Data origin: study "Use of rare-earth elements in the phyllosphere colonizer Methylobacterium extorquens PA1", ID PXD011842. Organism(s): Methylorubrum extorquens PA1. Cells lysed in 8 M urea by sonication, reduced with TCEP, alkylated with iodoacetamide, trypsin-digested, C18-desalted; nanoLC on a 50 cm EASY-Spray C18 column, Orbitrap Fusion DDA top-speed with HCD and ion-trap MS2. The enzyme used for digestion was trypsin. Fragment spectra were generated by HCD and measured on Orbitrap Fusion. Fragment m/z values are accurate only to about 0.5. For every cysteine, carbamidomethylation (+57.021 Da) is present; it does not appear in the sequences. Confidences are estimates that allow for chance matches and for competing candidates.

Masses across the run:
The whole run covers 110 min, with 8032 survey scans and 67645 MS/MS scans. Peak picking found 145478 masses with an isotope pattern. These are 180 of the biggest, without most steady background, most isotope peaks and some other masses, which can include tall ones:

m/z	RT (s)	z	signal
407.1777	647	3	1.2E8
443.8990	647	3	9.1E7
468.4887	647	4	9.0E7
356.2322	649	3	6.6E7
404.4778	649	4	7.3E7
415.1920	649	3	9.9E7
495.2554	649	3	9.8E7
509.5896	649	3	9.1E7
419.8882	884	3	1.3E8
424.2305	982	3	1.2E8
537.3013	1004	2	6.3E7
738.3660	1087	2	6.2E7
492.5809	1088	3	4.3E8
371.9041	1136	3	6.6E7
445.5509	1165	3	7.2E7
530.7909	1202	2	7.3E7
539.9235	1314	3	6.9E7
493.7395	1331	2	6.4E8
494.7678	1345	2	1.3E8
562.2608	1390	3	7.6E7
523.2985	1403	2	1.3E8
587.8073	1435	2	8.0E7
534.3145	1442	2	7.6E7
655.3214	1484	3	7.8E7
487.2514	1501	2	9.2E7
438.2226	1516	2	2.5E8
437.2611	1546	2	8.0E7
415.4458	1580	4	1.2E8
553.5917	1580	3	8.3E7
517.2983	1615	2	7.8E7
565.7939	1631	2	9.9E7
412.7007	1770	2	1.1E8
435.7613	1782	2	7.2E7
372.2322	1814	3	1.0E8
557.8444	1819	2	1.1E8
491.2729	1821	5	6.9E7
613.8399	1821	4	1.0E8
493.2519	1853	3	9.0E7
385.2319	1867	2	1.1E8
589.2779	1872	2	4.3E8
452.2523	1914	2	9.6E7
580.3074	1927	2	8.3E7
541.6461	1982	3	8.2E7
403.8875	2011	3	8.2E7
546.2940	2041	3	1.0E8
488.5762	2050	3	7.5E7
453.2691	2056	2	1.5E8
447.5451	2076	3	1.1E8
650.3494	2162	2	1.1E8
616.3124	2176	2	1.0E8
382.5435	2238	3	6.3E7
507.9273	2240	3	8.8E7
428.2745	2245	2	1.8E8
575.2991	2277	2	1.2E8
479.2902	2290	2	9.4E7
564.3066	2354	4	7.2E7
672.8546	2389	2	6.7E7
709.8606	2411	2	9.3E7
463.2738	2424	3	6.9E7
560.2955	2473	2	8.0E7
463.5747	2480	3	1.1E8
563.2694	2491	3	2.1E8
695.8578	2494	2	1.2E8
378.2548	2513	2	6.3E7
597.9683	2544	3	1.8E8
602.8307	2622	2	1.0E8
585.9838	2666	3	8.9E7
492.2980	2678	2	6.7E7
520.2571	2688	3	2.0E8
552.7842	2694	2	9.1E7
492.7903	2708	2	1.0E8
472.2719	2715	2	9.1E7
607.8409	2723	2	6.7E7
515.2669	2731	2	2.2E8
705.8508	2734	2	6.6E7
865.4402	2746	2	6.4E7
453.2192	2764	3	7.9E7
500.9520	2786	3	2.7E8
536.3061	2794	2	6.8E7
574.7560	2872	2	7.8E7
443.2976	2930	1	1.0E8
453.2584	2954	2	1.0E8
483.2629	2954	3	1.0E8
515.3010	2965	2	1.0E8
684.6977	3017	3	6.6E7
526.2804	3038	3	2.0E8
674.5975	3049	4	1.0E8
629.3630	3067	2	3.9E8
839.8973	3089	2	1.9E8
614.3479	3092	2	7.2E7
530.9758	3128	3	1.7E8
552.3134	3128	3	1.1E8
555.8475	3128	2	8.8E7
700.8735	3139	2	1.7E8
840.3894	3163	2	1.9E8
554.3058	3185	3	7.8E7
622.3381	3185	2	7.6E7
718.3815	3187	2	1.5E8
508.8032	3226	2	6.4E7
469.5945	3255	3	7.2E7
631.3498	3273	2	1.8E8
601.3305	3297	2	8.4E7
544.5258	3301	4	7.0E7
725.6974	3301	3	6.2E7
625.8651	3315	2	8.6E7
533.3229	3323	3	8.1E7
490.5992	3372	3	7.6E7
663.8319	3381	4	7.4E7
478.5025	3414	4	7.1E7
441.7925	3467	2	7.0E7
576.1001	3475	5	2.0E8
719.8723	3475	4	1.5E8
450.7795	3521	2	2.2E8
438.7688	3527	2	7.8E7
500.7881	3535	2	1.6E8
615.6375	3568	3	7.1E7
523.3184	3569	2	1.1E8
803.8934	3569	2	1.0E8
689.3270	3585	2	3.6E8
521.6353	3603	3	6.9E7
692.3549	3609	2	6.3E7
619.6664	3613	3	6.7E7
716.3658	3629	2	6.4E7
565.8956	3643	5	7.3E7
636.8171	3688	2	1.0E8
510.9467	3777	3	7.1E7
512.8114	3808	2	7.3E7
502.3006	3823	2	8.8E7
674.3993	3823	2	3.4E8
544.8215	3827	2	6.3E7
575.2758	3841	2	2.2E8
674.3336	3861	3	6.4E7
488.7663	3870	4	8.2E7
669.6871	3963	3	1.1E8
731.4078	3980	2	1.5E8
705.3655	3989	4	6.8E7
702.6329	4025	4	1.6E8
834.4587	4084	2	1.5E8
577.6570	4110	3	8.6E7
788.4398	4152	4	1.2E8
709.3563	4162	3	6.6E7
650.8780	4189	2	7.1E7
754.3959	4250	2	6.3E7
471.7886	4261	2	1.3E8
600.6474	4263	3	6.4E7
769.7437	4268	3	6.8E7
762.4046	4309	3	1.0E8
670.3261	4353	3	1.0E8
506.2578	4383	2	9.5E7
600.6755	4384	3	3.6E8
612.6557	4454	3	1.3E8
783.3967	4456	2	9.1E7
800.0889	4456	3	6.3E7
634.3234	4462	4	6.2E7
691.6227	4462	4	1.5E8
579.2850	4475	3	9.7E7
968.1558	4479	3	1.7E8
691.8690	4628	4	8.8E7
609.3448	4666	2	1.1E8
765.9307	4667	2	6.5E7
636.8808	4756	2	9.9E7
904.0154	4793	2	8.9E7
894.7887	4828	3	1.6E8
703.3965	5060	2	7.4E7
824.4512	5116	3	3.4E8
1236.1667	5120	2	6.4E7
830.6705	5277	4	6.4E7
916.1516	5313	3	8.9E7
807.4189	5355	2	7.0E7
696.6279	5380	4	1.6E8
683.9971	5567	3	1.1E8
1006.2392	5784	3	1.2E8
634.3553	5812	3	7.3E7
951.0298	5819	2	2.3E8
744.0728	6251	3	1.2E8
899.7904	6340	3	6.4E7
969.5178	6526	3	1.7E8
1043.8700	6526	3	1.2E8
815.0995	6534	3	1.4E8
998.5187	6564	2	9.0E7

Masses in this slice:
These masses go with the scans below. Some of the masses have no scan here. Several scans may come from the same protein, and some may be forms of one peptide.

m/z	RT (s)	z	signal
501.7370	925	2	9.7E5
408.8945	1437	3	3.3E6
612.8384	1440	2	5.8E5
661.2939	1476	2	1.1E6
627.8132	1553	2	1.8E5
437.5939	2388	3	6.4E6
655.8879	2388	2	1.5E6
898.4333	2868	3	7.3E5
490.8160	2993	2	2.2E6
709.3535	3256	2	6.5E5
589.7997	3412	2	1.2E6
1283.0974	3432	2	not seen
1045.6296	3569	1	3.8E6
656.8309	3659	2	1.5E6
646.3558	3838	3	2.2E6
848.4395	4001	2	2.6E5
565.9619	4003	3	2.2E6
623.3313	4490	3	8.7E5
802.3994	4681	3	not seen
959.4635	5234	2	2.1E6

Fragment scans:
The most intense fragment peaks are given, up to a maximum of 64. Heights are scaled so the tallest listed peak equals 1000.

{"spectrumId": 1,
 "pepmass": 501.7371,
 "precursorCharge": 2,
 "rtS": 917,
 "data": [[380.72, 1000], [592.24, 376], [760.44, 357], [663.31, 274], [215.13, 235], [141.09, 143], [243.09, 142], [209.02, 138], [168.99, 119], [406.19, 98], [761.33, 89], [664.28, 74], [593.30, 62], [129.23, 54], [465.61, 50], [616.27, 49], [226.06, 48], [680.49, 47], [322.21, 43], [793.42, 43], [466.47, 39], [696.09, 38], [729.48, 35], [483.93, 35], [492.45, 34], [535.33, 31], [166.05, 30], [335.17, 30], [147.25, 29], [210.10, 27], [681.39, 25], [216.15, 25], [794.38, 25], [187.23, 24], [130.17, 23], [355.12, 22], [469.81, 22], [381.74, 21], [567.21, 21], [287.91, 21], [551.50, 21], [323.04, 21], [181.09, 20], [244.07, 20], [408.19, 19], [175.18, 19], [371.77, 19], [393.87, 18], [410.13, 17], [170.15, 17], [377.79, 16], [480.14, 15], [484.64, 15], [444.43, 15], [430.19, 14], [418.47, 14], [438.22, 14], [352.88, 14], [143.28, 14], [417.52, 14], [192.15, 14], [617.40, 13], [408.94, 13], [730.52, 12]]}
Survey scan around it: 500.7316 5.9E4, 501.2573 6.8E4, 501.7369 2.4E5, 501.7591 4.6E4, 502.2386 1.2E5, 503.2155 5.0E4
Peaks accounted for: {"y2": 335.17, "y3": 406.19, "y4": 535.33, "y5": 592.24, "y6": 663.31, "y7": 760.44, "y7(2+)": 380.72, "b2": 243.09, "b3-H2O": 322.21, "a2": 215.13, "y5 iso1": 593.30, "y6 iso1": 664.28, "y7 iso1": 761.33}
Top hit: LEPAGEACR (secure)
Source protein: Tat pathway signal protein (TK0001_4377, A0A2N9AUH6, Methylorubrum extorquens)

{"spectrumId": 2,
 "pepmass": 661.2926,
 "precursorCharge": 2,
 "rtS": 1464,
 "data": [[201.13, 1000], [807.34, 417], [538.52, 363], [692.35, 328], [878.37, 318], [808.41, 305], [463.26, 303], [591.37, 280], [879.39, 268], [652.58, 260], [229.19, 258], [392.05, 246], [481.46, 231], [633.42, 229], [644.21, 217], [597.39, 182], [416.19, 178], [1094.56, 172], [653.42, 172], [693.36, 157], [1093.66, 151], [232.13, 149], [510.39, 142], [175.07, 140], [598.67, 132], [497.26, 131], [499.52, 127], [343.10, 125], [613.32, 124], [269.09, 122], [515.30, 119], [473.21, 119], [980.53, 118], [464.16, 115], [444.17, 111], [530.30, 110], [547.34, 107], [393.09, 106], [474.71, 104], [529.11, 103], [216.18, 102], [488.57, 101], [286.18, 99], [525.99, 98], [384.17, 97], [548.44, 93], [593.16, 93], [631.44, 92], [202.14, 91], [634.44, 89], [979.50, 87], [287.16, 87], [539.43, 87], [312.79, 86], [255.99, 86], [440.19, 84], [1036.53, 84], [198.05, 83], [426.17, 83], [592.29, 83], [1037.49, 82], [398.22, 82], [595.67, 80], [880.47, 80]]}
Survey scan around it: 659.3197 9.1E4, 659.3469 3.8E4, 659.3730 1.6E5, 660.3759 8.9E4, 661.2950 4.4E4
Peaks accounted for: {"y1": 175.07, "y2": 232.13, "y3": 392.05, "y4": 463.26, "y5": 591.37, "y6": 692.35, "y7": 807.34, "y8": 878.37, "y9": 979.50, "y10": 1036.53, "y11(2+)": 547.34, "b2": 229.19, "b3": 286.18, "b4": 343.10, "b5": 444.17, "b6": 515.30, "b5-H2O": 426.17, "b6-H2O": 497.26, "a2": 201.13, "a5": 416.19, "precursor-H2O(2+)": 652.58, "y4 iso1": 464.16, "y5 iso1": 592.29, "y6 iso1": 693.36}
Top hit: DLGGTADTQACGR (secure)
Source protein: D-malate dehydrogenase [decarboxylating] (ttuC, A0A2N9AIL6, Methylorubrum extorquens)

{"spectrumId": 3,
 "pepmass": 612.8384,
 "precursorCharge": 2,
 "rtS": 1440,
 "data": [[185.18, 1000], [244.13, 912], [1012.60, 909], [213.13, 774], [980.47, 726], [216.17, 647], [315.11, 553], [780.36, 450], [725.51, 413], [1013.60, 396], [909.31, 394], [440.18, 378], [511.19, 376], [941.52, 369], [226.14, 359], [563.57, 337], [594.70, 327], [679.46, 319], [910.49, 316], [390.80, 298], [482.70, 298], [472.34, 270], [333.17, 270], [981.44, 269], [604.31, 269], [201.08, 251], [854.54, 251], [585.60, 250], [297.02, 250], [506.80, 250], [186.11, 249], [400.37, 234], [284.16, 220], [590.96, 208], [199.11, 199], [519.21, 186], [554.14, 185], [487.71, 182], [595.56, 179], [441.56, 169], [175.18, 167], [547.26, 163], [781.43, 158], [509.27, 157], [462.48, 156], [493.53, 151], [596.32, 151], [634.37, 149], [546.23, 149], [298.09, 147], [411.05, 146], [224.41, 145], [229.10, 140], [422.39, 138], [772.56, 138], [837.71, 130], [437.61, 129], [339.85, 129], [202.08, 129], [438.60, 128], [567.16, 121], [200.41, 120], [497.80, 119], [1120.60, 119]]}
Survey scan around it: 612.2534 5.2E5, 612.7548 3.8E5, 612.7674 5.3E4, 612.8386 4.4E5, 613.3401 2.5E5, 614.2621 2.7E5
Peaks accounted for: {"y1": 175.18, "y4": 440.18, "y5": 511.19, "y7": 725.51, "y8": 854.54, "y9": 941.52, "y10": 1012.60, "y10(2+)": 506.80, "y11(2+)": 563.57, "b2": 213.13, "b3": 284.16, "y2-NH3": 229.10, "a2": 185.18, "a5": 472.34, "y10 iso1": 1013.60}
Top hit: VIASEITAGHAR (secure)
Source protein: Chromosome-partitioning protein parB (parB, A0A2N9AUL6, Methylorubrum extorquens)

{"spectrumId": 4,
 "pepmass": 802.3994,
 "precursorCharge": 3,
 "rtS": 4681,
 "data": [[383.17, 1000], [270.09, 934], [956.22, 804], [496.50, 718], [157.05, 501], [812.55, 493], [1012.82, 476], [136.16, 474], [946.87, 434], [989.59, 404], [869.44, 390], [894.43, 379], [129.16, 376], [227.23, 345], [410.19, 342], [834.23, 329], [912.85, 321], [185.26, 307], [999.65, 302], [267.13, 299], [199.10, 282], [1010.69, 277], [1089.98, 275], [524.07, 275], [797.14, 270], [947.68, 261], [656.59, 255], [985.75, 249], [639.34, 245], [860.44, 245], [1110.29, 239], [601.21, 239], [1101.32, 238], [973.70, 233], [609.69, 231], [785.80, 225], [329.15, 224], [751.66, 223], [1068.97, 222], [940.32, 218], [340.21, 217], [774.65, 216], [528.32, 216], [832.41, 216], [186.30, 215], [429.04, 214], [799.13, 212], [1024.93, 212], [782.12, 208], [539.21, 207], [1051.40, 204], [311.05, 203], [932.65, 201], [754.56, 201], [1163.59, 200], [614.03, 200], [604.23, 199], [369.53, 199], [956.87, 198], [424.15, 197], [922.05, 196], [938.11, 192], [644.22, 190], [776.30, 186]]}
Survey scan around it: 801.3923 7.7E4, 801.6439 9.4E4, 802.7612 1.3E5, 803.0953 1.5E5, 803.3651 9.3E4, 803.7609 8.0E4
Peaks accounted for: no assignments
Top hit: not identified

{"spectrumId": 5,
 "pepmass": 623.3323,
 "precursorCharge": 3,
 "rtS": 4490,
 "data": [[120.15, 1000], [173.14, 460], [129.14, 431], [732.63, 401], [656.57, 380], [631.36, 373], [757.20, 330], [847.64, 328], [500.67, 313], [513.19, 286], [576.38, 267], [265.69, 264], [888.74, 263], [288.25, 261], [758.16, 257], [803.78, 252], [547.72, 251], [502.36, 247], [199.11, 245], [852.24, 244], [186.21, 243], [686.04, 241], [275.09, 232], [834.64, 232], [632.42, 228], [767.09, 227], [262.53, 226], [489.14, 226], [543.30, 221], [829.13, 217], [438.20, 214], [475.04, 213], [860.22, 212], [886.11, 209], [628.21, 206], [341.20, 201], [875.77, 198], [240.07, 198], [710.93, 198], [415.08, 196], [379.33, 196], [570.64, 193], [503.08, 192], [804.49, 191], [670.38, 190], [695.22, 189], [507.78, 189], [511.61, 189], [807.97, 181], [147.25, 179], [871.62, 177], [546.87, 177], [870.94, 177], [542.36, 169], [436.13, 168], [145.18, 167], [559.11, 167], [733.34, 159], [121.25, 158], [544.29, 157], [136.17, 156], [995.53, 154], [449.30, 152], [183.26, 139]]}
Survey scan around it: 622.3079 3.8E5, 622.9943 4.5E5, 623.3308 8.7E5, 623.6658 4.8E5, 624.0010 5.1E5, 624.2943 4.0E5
Peaks accounted for: {"y1": 147.25, "y5": 502.36, "y6": 631.36, "y7": 732.63, "y8": 847.64, "y15(2+)": 834.64, "b5": 543.30, "b6": 656.57, "b7": 803.78, "b8(2+)": 438.20, "b9(2+)": 511.61, "y1-H2O": 129.14, "b2-H2O": 183.26, "a2": 173.14, "F immonium": 120.15}
Top hit: SLKVDLFAFDTEGVAQK (secure)
Source protein: Tat pathway signal protein (TK0001_4377, A0A2N9AUH6, Methylorubrum extorquens)

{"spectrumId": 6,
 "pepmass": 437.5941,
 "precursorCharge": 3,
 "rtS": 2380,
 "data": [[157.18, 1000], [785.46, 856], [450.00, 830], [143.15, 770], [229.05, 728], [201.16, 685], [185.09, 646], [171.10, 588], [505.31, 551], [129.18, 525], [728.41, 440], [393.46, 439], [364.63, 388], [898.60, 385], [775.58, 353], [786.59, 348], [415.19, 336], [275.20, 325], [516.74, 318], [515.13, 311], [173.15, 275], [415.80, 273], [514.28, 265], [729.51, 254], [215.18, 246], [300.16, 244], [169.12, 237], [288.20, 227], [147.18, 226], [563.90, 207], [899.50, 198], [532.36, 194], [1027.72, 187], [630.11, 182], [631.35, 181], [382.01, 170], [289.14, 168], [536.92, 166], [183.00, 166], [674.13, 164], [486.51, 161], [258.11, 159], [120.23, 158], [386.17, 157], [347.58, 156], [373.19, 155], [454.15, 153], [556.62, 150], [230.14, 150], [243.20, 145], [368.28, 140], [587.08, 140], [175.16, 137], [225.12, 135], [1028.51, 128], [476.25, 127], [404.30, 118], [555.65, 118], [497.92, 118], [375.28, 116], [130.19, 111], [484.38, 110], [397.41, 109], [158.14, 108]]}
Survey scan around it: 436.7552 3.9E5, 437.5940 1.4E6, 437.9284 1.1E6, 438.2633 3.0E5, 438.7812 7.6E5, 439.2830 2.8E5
Peaks accounted for: {"y1": 147.18, "y2": 275.20, "y3": 404.30, "y4": 532.36, "y5": 631.35, "y6": 728.41, "y6(2+)": 364.63, "y7": 785.46, "y7(2+)": 393.46, "y8": 898.60, "y8(2+)": 450.00, "y9": 1027.72, "y10(2+)": 563.90, "b2": 185.09, "y1-H2O": 129.18, "a2": 157.18, "y9(2+) or y4-H2O": 514.28, "y6 iso1": 729.51, "y7 iso1": 786.59, "y8 iso1": 899.50}
Top hit: LAVELGPVQEKK (secure)
Source protein: Tat pathway signal protein (TK0001_4377, A0A2N9AUH6, Methylorubrum extorquens)

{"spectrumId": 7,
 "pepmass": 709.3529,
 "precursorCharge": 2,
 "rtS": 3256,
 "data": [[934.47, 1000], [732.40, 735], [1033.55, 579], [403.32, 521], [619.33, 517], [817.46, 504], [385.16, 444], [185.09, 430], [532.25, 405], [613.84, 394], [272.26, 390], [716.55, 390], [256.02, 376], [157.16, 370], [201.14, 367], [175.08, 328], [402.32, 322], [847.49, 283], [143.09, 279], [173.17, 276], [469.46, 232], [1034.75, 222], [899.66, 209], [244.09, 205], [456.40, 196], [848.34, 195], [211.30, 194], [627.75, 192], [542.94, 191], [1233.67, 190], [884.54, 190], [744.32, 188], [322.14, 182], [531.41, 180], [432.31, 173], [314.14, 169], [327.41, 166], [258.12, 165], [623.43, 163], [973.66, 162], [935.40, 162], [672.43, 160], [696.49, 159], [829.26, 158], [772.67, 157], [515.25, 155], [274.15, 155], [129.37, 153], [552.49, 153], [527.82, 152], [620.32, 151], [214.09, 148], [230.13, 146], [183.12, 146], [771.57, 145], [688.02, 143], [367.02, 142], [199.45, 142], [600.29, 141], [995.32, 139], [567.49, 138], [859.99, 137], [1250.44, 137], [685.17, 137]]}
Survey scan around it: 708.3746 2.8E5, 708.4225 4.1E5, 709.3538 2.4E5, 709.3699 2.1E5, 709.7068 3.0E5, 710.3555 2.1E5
Peaks accounted for: {"y1": 175.08, "y3": 403.32, "y4": 532.25, "y5": 619.33, "y6": 732.40, "y7": 847.49, "y8": 934.47, "y9": 1033.55, "y11": 1233.67, "b2": 185.09, "b3": 256.02, "b4": 385.16, "y4-NH3": 515.25, "a2": 157.16, "a5": 456.40, "y6(2+) or b4-H2O": 367.02, "y5 iso1": 620.32, "y7 iso1": 848.34, "y8 iso1": 935.40}
Top hit: LAAEVSDLSEPMR (secure)
Source protein: TetR/AcrR family transcriptional regulator (KEC54_25185, A0AAX3WMK7, Methylorubrum extorquens)

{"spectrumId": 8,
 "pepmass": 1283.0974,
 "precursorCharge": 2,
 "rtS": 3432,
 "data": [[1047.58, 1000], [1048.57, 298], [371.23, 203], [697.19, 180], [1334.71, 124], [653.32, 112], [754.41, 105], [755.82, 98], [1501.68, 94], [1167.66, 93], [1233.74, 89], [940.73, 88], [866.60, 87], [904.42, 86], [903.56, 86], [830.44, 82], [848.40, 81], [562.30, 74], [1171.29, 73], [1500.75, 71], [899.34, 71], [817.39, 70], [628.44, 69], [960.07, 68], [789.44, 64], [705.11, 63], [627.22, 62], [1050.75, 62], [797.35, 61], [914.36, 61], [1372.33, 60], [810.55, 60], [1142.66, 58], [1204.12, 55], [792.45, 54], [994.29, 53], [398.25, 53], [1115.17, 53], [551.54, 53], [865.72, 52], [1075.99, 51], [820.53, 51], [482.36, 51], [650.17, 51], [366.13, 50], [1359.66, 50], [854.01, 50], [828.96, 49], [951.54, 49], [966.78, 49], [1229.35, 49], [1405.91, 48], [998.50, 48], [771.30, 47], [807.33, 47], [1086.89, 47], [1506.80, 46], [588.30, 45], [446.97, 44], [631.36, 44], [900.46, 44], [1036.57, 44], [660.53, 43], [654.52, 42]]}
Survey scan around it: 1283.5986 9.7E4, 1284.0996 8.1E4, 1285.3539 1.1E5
Peaks accounted for: {"y3": 371.23, "y6": 697.19, "y7": 754.41, "y10": 1047.58, "y12": 1233.74, "y13": 1334.71, "y15": 1506.80, "b8": 848.40, "b8-H2O": 830.44, "b15-H2O": 1500.75, "b15-NH3": 1501.68, "y10 iso1": 1048.57}
Top hit: GMADDETQPNTATSVPPVGPNDPVR (probable)
Source protein: Sec-independent protein translocase protein TatA (tatA, A9W7L6, Methylorubrum extorquens)

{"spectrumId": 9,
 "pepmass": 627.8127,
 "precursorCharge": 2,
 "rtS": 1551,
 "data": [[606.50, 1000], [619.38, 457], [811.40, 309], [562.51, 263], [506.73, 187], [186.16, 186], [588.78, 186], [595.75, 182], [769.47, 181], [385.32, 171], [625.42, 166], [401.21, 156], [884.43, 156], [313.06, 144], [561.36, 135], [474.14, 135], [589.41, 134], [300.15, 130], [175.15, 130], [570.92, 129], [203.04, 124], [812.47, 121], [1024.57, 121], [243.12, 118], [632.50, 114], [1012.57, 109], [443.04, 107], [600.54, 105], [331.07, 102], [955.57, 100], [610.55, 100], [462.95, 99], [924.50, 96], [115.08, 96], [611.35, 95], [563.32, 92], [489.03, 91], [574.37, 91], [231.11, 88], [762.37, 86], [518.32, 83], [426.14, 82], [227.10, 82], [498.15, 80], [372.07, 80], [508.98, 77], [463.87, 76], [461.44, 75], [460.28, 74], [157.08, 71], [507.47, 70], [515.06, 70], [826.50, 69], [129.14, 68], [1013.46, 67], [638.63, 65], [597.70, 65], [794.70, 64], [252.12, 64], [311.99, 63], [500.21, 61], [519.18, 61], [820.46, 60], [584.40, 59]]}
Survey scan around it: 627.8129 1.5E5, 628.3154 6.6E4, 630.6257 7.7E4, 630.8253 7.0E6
Peaks accounted for: {"y1": 175.15, "y4": 460.28, "y5": 561.36, "y6": 632.50, "y7": 769.47, "y7(2+)": 385.32, "y8": 884.43, "y8(2+)": 443.04, "y9": 955.57, "y10": 1012.57, "y10(2+)": 506.73, "y11(2+)": 570.92, "b1": 115.08, "b2": 243.12, "b3": 300.15, "y1-H2O": 157.08, "y10 iso1": 1013.46}
Top hit: (carb)-AQGADHATALTR (probable)
Source protein: MxaH (mxaH, O30797, Methylorubrum extorquens)

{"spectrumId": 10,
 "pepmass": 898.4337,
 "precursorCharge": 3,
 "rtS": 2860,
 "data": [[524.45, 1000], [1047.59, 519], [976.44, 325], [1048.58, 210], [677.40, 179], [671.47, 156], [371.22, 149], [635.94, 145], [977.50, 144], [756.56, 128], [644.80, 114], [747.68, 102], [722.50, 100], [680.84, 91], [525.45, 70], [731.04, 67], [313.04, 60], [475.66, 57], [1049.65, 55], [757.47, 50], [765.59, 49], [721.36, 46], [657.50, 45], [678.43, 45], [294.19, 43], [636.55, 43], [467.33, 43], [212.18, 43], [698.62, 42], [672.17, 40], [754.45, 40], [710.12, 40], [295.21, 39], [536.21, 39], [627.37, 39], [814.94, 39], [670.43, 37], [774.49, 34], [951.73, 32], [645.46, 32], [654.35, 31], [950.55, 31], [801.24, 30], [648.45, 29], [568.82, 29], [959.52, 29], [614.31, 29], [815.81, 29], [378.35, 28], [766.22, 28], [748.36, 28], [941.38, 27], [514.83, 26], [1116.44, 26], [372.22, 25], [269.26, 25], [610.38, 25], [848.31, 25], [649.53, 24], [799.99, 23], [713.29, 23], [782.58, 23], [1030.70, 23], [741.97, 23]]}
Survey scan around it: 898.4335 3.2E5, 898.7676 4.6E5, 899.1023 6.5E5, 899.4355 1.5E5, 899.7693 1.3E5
Compared with scan 8, the neutral mass is about 128.10 Da heavier. Recurring here: that scan's y3, y7 and y10. Moved by the same mass: that scan's b8 to 976.44 (b9 here).
Peaks accounted for: {"y3": 371.22, "y7": 754.45, "y9": 950.55, "y10": 1047.59, "y10(2+)": 524.45, "b8": 848.31, "b9": 976.44, "b12(2+)": 644.80, "b14(2+)": 731.04, "b15(2+)": 774.49, "b12-H2O(2+)": 635.94, "b13-H2O(2+)": 671.47, "y3 iso1": 372.22, "b9 iso1": 977.50, "y10 iso1": 1048.58}
Top hit: KGMADDETQPNTATSVPPVGPNDPVR (probable)
Source protein: Sec-independent protein translocase protein TatA (tatA, A9W7L6, Methylorubrum extorquens)

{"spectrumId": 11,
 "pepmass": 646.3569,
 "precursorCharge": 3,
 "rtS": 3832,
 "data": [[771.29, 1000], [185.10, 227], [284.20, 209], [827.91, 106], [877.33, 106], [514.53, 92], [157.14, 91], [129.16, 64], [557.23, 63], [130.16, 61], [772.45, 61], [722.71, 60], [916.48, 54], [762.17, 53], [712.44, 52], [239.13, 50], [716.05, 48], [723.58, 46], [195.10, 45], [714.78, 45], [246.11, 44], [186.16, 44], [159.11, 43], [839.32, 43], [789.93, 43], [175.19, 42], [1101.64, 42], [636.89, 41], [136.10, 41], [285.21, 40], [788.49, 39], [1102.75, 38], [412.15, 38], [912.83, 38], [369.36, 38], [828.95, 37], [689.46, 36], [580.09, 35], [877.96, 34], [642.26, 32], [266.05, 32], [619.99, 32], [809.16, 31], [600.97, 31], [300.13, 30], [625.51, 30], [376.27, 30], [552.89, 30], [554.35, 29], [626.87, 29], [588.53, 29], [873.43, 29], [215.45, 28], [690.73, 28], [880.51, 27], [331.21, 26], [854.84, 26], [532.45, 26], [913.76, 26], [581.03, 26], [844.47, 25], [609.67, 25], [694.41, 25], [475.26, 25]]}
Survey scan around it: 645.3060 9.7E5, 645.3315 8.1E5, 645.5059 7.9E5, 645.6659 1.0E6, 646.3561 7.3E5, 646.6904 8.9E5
Peaks accounted for: {"y1": 175.19, "y3": 331.21, "y5": 557.23, "y8": 916.48, "y10": 1101.64, "y15(2+)": 771.29, "y16(2+)": 827.91, "y17(2+)": 877.33, "b2": 185.10, "b3": 284.20, "b13(2+)": 625.51, "a2 or y1-H2O": 157.14, "y15(3+) or y9-NH3(2+)": 514.53}
Top hit: IAVIPGDGIGKEVMPEGVR (secure)
Source protein: D-malate dehydrogenase [decarboxylating] (ttuC, A0A2N9AIL6, Methylorubrum extorquens)

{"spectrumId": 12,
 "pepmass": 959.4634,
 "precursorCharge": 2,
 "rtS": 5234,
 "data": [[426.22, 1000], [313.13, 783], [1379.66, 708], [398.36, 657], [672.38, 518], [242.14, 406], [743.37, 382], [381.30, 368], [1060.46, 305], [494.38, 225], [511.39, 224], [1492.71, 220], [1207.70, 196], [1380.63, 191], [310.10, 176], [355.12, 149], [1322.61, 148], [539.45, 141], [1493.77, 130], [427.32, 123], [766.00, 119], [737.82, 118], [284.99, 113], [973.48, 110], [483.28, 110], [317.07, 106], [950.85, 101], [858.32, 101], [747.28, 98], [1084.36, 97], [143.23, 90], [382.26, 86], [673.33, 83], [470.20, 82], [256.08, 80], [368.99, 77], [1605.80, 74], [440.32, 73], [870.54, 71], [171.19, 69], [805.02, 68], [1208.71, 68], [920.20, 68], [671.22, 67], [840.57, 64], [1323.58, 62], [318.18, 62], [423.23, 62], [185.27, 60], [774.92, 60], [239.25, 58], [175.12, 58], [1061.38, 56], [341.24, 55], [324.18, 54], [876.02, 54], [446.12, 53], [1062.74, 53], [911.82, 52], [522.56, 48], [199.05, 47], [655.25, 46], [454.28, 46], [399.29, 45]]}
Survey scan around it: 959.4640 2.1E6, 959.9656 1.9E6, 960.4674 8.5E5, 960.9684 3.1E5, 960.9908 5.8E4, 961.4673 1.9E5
Peaks accounted for: {"y1": 175.12, "y3": 317.07, "y6": 672.38, "y7": 743.37, "y8": 858.32, "y9": 973.48, "y10": 1060.46, "y11": 1207.70, "y12": 1322.61, "y13": 1379.66, "y14": 1492.71, "y14(2+)": 747.28, "y15": 1605.80, "b2": 171.19, "b3": 242.14, "b4": 313.13, "b5": 426.22, "b6": 539.45, "y14-H2O(2+)": 737.82, "a2": 143.23, "a5": 398.36, "a6": 511.39, "b5 iso1": 427.32, "y6 iso1": 673.33, "y10 iso1": 1061.38, "y11 iso1": 1208.71, "y12 iso1": 1323.58, "y13 iso1": 1380.63, "y14 iso1": 1493.77}
Top hit: GLAALIGDFSDDAPEEAAR (secure)
Source protein: Chromosome-partitioning protein parB (parB, A0A2N9AUL6, Methylorubrum extorquens)

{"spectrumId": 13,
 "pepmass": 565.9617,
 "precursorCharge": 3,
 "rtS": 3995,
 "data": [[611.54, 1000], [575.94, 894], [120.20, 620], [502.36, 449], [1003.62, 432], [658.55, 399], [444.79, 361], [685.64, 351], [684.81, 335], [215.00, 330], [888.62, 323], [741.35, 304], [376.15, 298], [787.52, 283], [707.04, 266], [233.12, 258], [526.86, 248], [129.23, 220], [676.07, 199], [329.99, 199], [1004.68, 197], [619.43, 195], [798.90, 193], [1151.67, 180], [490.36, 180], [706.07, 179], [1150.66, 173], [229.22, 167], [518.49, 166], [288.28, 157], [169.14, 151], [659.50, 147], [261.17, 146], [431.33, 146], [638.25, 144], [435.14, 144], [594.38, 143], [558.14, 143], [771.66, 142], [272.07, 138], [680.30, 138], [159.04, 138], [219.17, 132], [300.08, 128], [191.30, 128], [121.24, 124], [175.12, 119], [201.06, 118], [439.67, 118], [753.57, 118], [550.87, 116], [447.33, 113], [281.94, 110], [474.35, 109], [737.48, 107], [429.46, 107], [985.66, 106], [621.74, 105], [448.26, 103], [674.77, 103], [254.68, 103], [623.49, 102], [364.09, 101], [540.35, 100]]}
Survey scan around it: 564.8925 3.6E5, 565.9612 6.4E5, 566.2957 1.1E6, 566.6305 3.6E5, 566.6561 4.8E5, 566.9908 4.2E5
Peaks accounted for: {"y1": 175.12, "y3": 431.33, "y4": 502.36, "y6": 658.55, "y7": 787.52, "y8": 888.62, "y8(2+)": 444.79, "y9": 1003.62, "y10": 1150.66, "y10(2+)": 575.94, "y11(2+)": 611.54, "y12(2+)": 684.81, "y13(2+)": 741.35, "y14(2+)": 798.90, "y12-H2O(2+)": 676.07, "a4": 447.33, "F immonium": 120.20, "y6 iso1": 659.50, "y9 iso1": 1004.68}
Top hit: VDLFAFDTEGVAQKR (secure)
Source protein: Tat pathway signal protein (TK0001_4377, A0A2N9AUH6, Methylorubrum extorquens)

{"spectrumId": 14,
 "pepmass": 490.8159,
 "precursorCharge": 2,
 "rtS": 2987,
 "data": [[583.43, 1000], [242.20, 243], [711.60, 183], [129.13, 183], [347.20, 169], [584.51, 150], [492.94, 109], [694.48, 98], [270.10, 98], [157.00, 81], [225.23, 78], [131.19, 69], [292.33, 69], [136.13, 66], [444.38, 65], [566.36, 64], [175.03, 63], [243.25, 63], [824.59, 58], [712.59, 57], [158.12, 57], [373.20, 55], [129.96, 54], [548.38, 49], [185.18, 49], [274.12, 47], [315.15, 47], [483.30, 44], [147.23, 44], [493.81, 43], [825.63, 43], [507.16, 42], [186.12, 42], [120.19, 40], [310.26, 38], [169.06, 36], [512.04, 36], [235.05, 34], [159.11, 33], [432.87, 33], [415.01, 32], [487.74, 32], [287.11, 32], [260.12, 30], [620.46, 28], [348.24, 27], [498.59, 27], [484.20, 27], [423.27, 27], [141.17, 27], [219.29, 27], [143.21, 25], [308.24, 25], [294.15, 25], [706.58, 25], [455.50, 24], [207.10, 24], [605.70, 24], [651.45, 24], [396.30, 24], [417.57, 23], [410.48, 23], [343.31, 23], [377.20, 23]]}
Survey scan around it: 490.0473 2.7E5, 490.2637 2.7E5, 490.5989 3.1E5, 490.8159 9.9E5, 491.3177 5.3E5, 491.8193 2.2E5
Peaks accounted for: {"y1": 175.03, "y2": 274.12, "y3": 373.20, "y5": 583.43, "b2": 157.00, "b3": 270.10, "y5-NH3": 566.36, "a2": 129.13, "a3": 242.20, "y5 iso1": 584.51}
Top hit: GVIQPIVVR (secure)
Source protein: Chromosome-partitioning protein parB (parB, A0A2N9AUL6, Methylorubrum extorquens)

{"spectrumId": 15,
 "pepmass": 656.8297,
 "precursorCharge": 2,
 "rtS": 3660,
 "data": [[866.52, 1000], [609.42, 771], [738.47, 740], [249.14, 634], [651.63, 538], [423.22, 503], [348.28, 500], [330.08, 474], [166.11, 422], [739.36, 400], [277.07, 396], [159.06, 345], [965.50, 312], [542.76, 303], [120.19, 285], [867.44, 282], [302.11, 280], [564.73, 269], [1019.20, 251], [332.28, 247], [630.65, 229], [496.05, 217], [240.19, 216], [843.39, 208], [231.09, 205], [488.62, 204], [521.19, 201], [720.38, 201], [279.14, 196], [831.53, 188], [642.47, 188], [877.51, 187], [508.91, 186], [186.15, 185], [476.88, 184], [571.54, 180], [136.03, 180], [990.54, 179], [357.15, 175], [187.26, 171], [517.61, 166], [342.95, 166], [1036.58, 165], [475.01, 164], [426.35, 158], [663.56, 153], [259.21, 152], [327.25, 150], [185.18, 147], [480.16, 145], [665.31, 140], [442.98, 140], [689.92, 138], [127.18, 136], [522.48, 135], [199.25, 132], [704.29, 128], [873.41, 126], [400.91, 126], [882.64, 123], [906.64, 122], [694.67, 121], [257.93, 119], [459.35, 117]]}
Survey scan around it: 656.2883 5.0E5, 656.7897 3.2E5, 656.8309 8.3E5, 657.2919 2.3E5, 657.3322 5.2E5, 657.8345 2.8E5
Peaks accounted for: {"y3": 423.22, "y4": 522.48, "y5": 609.42, "y6": 738.47, "y7": 866.52, "y8": 965.50, "y9": 1036.58, "b2": 277.07, "b3": 348.28, "b6": 704.29, "b3-H2O": 330.08, "b8-NH3": 873.41, "a2": 249.14, "b2-H2O or y2-NH3": 259.21, "F immonium": 120.19, "y6 iso1": 739.36, "y7 iso1": 867.44}
Top hit: EFAVQESVFTR (secure)
Source protein: D-malate dehydrogenase [decarboxylating] (ttuC, A0A2N9AIL6, Methylorubrum extorquens)

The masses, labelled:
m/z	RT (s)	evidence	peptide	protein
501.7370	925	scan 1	LEPAGEACR	Tat pathway signal protein (A0A2N9AUH6)
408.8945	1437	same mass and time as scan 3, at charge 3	VIASEITAGHAR	parB
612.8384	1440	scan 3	VIASEITAGHAR	parB
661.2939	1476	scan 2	DLGGTADTQACGR	ttuC
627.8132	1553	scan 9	(carb)-AQGADHATALTR	mxaH
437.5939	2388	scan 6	LAVELGPVQEKK	Tat pathway signal protein (A0A2N9AUH6)
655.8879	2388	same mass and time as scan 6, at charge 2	LAVELGPVQEKK	Tat pathway signal protein (A0A2N9AUH6)
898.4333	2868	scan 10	KGMADDETQPNTATSVPPVGPNDPVR	tatA
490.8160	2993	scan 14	GVIQPIVVR	parB
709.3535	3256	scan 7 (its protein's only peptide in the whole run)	LAAEVSDLSEPMR	TetR/AcrR family transcriptional regulator (A0AAX3WMK7) (rests on one peptide)
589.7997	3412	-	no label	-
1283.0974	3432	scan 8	GMADDETQPNTATSVPPVGPNDPVR	tatA
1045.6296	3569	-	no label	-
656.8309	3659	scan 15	EFAVQESVFTR	ttuC
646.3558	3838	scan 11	IAVIPGDGIGKEVMPEGVR	ttuC
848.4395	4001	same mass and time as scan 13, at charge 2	VDLFAFDTEGVAQKR	Tat pathway signal protein (A0A2N9AUH6)
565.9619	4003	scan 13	VDLFAFDTEGVAQKR	Tat pathway signal protein (A0A2N9AUH6)
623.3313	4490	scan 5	SLKVDLFAFDTEGVAQK	Tat pathway signal protein (A0A2N9AUH6)
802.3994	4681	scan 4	no label	-
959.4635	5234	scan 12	GLAALIGDFSDDAPEEAAR	parB

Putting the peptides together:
- Scans 1, 5, 6 and 13: 4 peptides of Tat pathway signal protein (TK0001_4377, A0A2N9AUH6, Methylorubrum extorquens). These scans cover residues 55-63 and 78-107 of its 160 residues.
- Scans 2, 11 and 15: 3 peptides of D-malate dehydrogenase [decarboxylating] (ttuC, A0A2N9AIL6, Methylorubrum extorquens). These scans cover residues 10-28, 157-167 and 340-352 of its 359 residues.
- Scans 3, 12 and 14: 3 peptides of Chromosome-partitioning protein parB (parB, A0A2N9AUL6, Methylorubrum extorquens). These scans cover residues 15-33, 74-82 and 188-199 of its 300 residues.
- Scans 8 and 10: 2 peptides of Sec-independent protein translocase protein TatA (tatA, A9W7L6, Methylorubrum extorquens). These scans cover residues 41-66 of its 95 residues.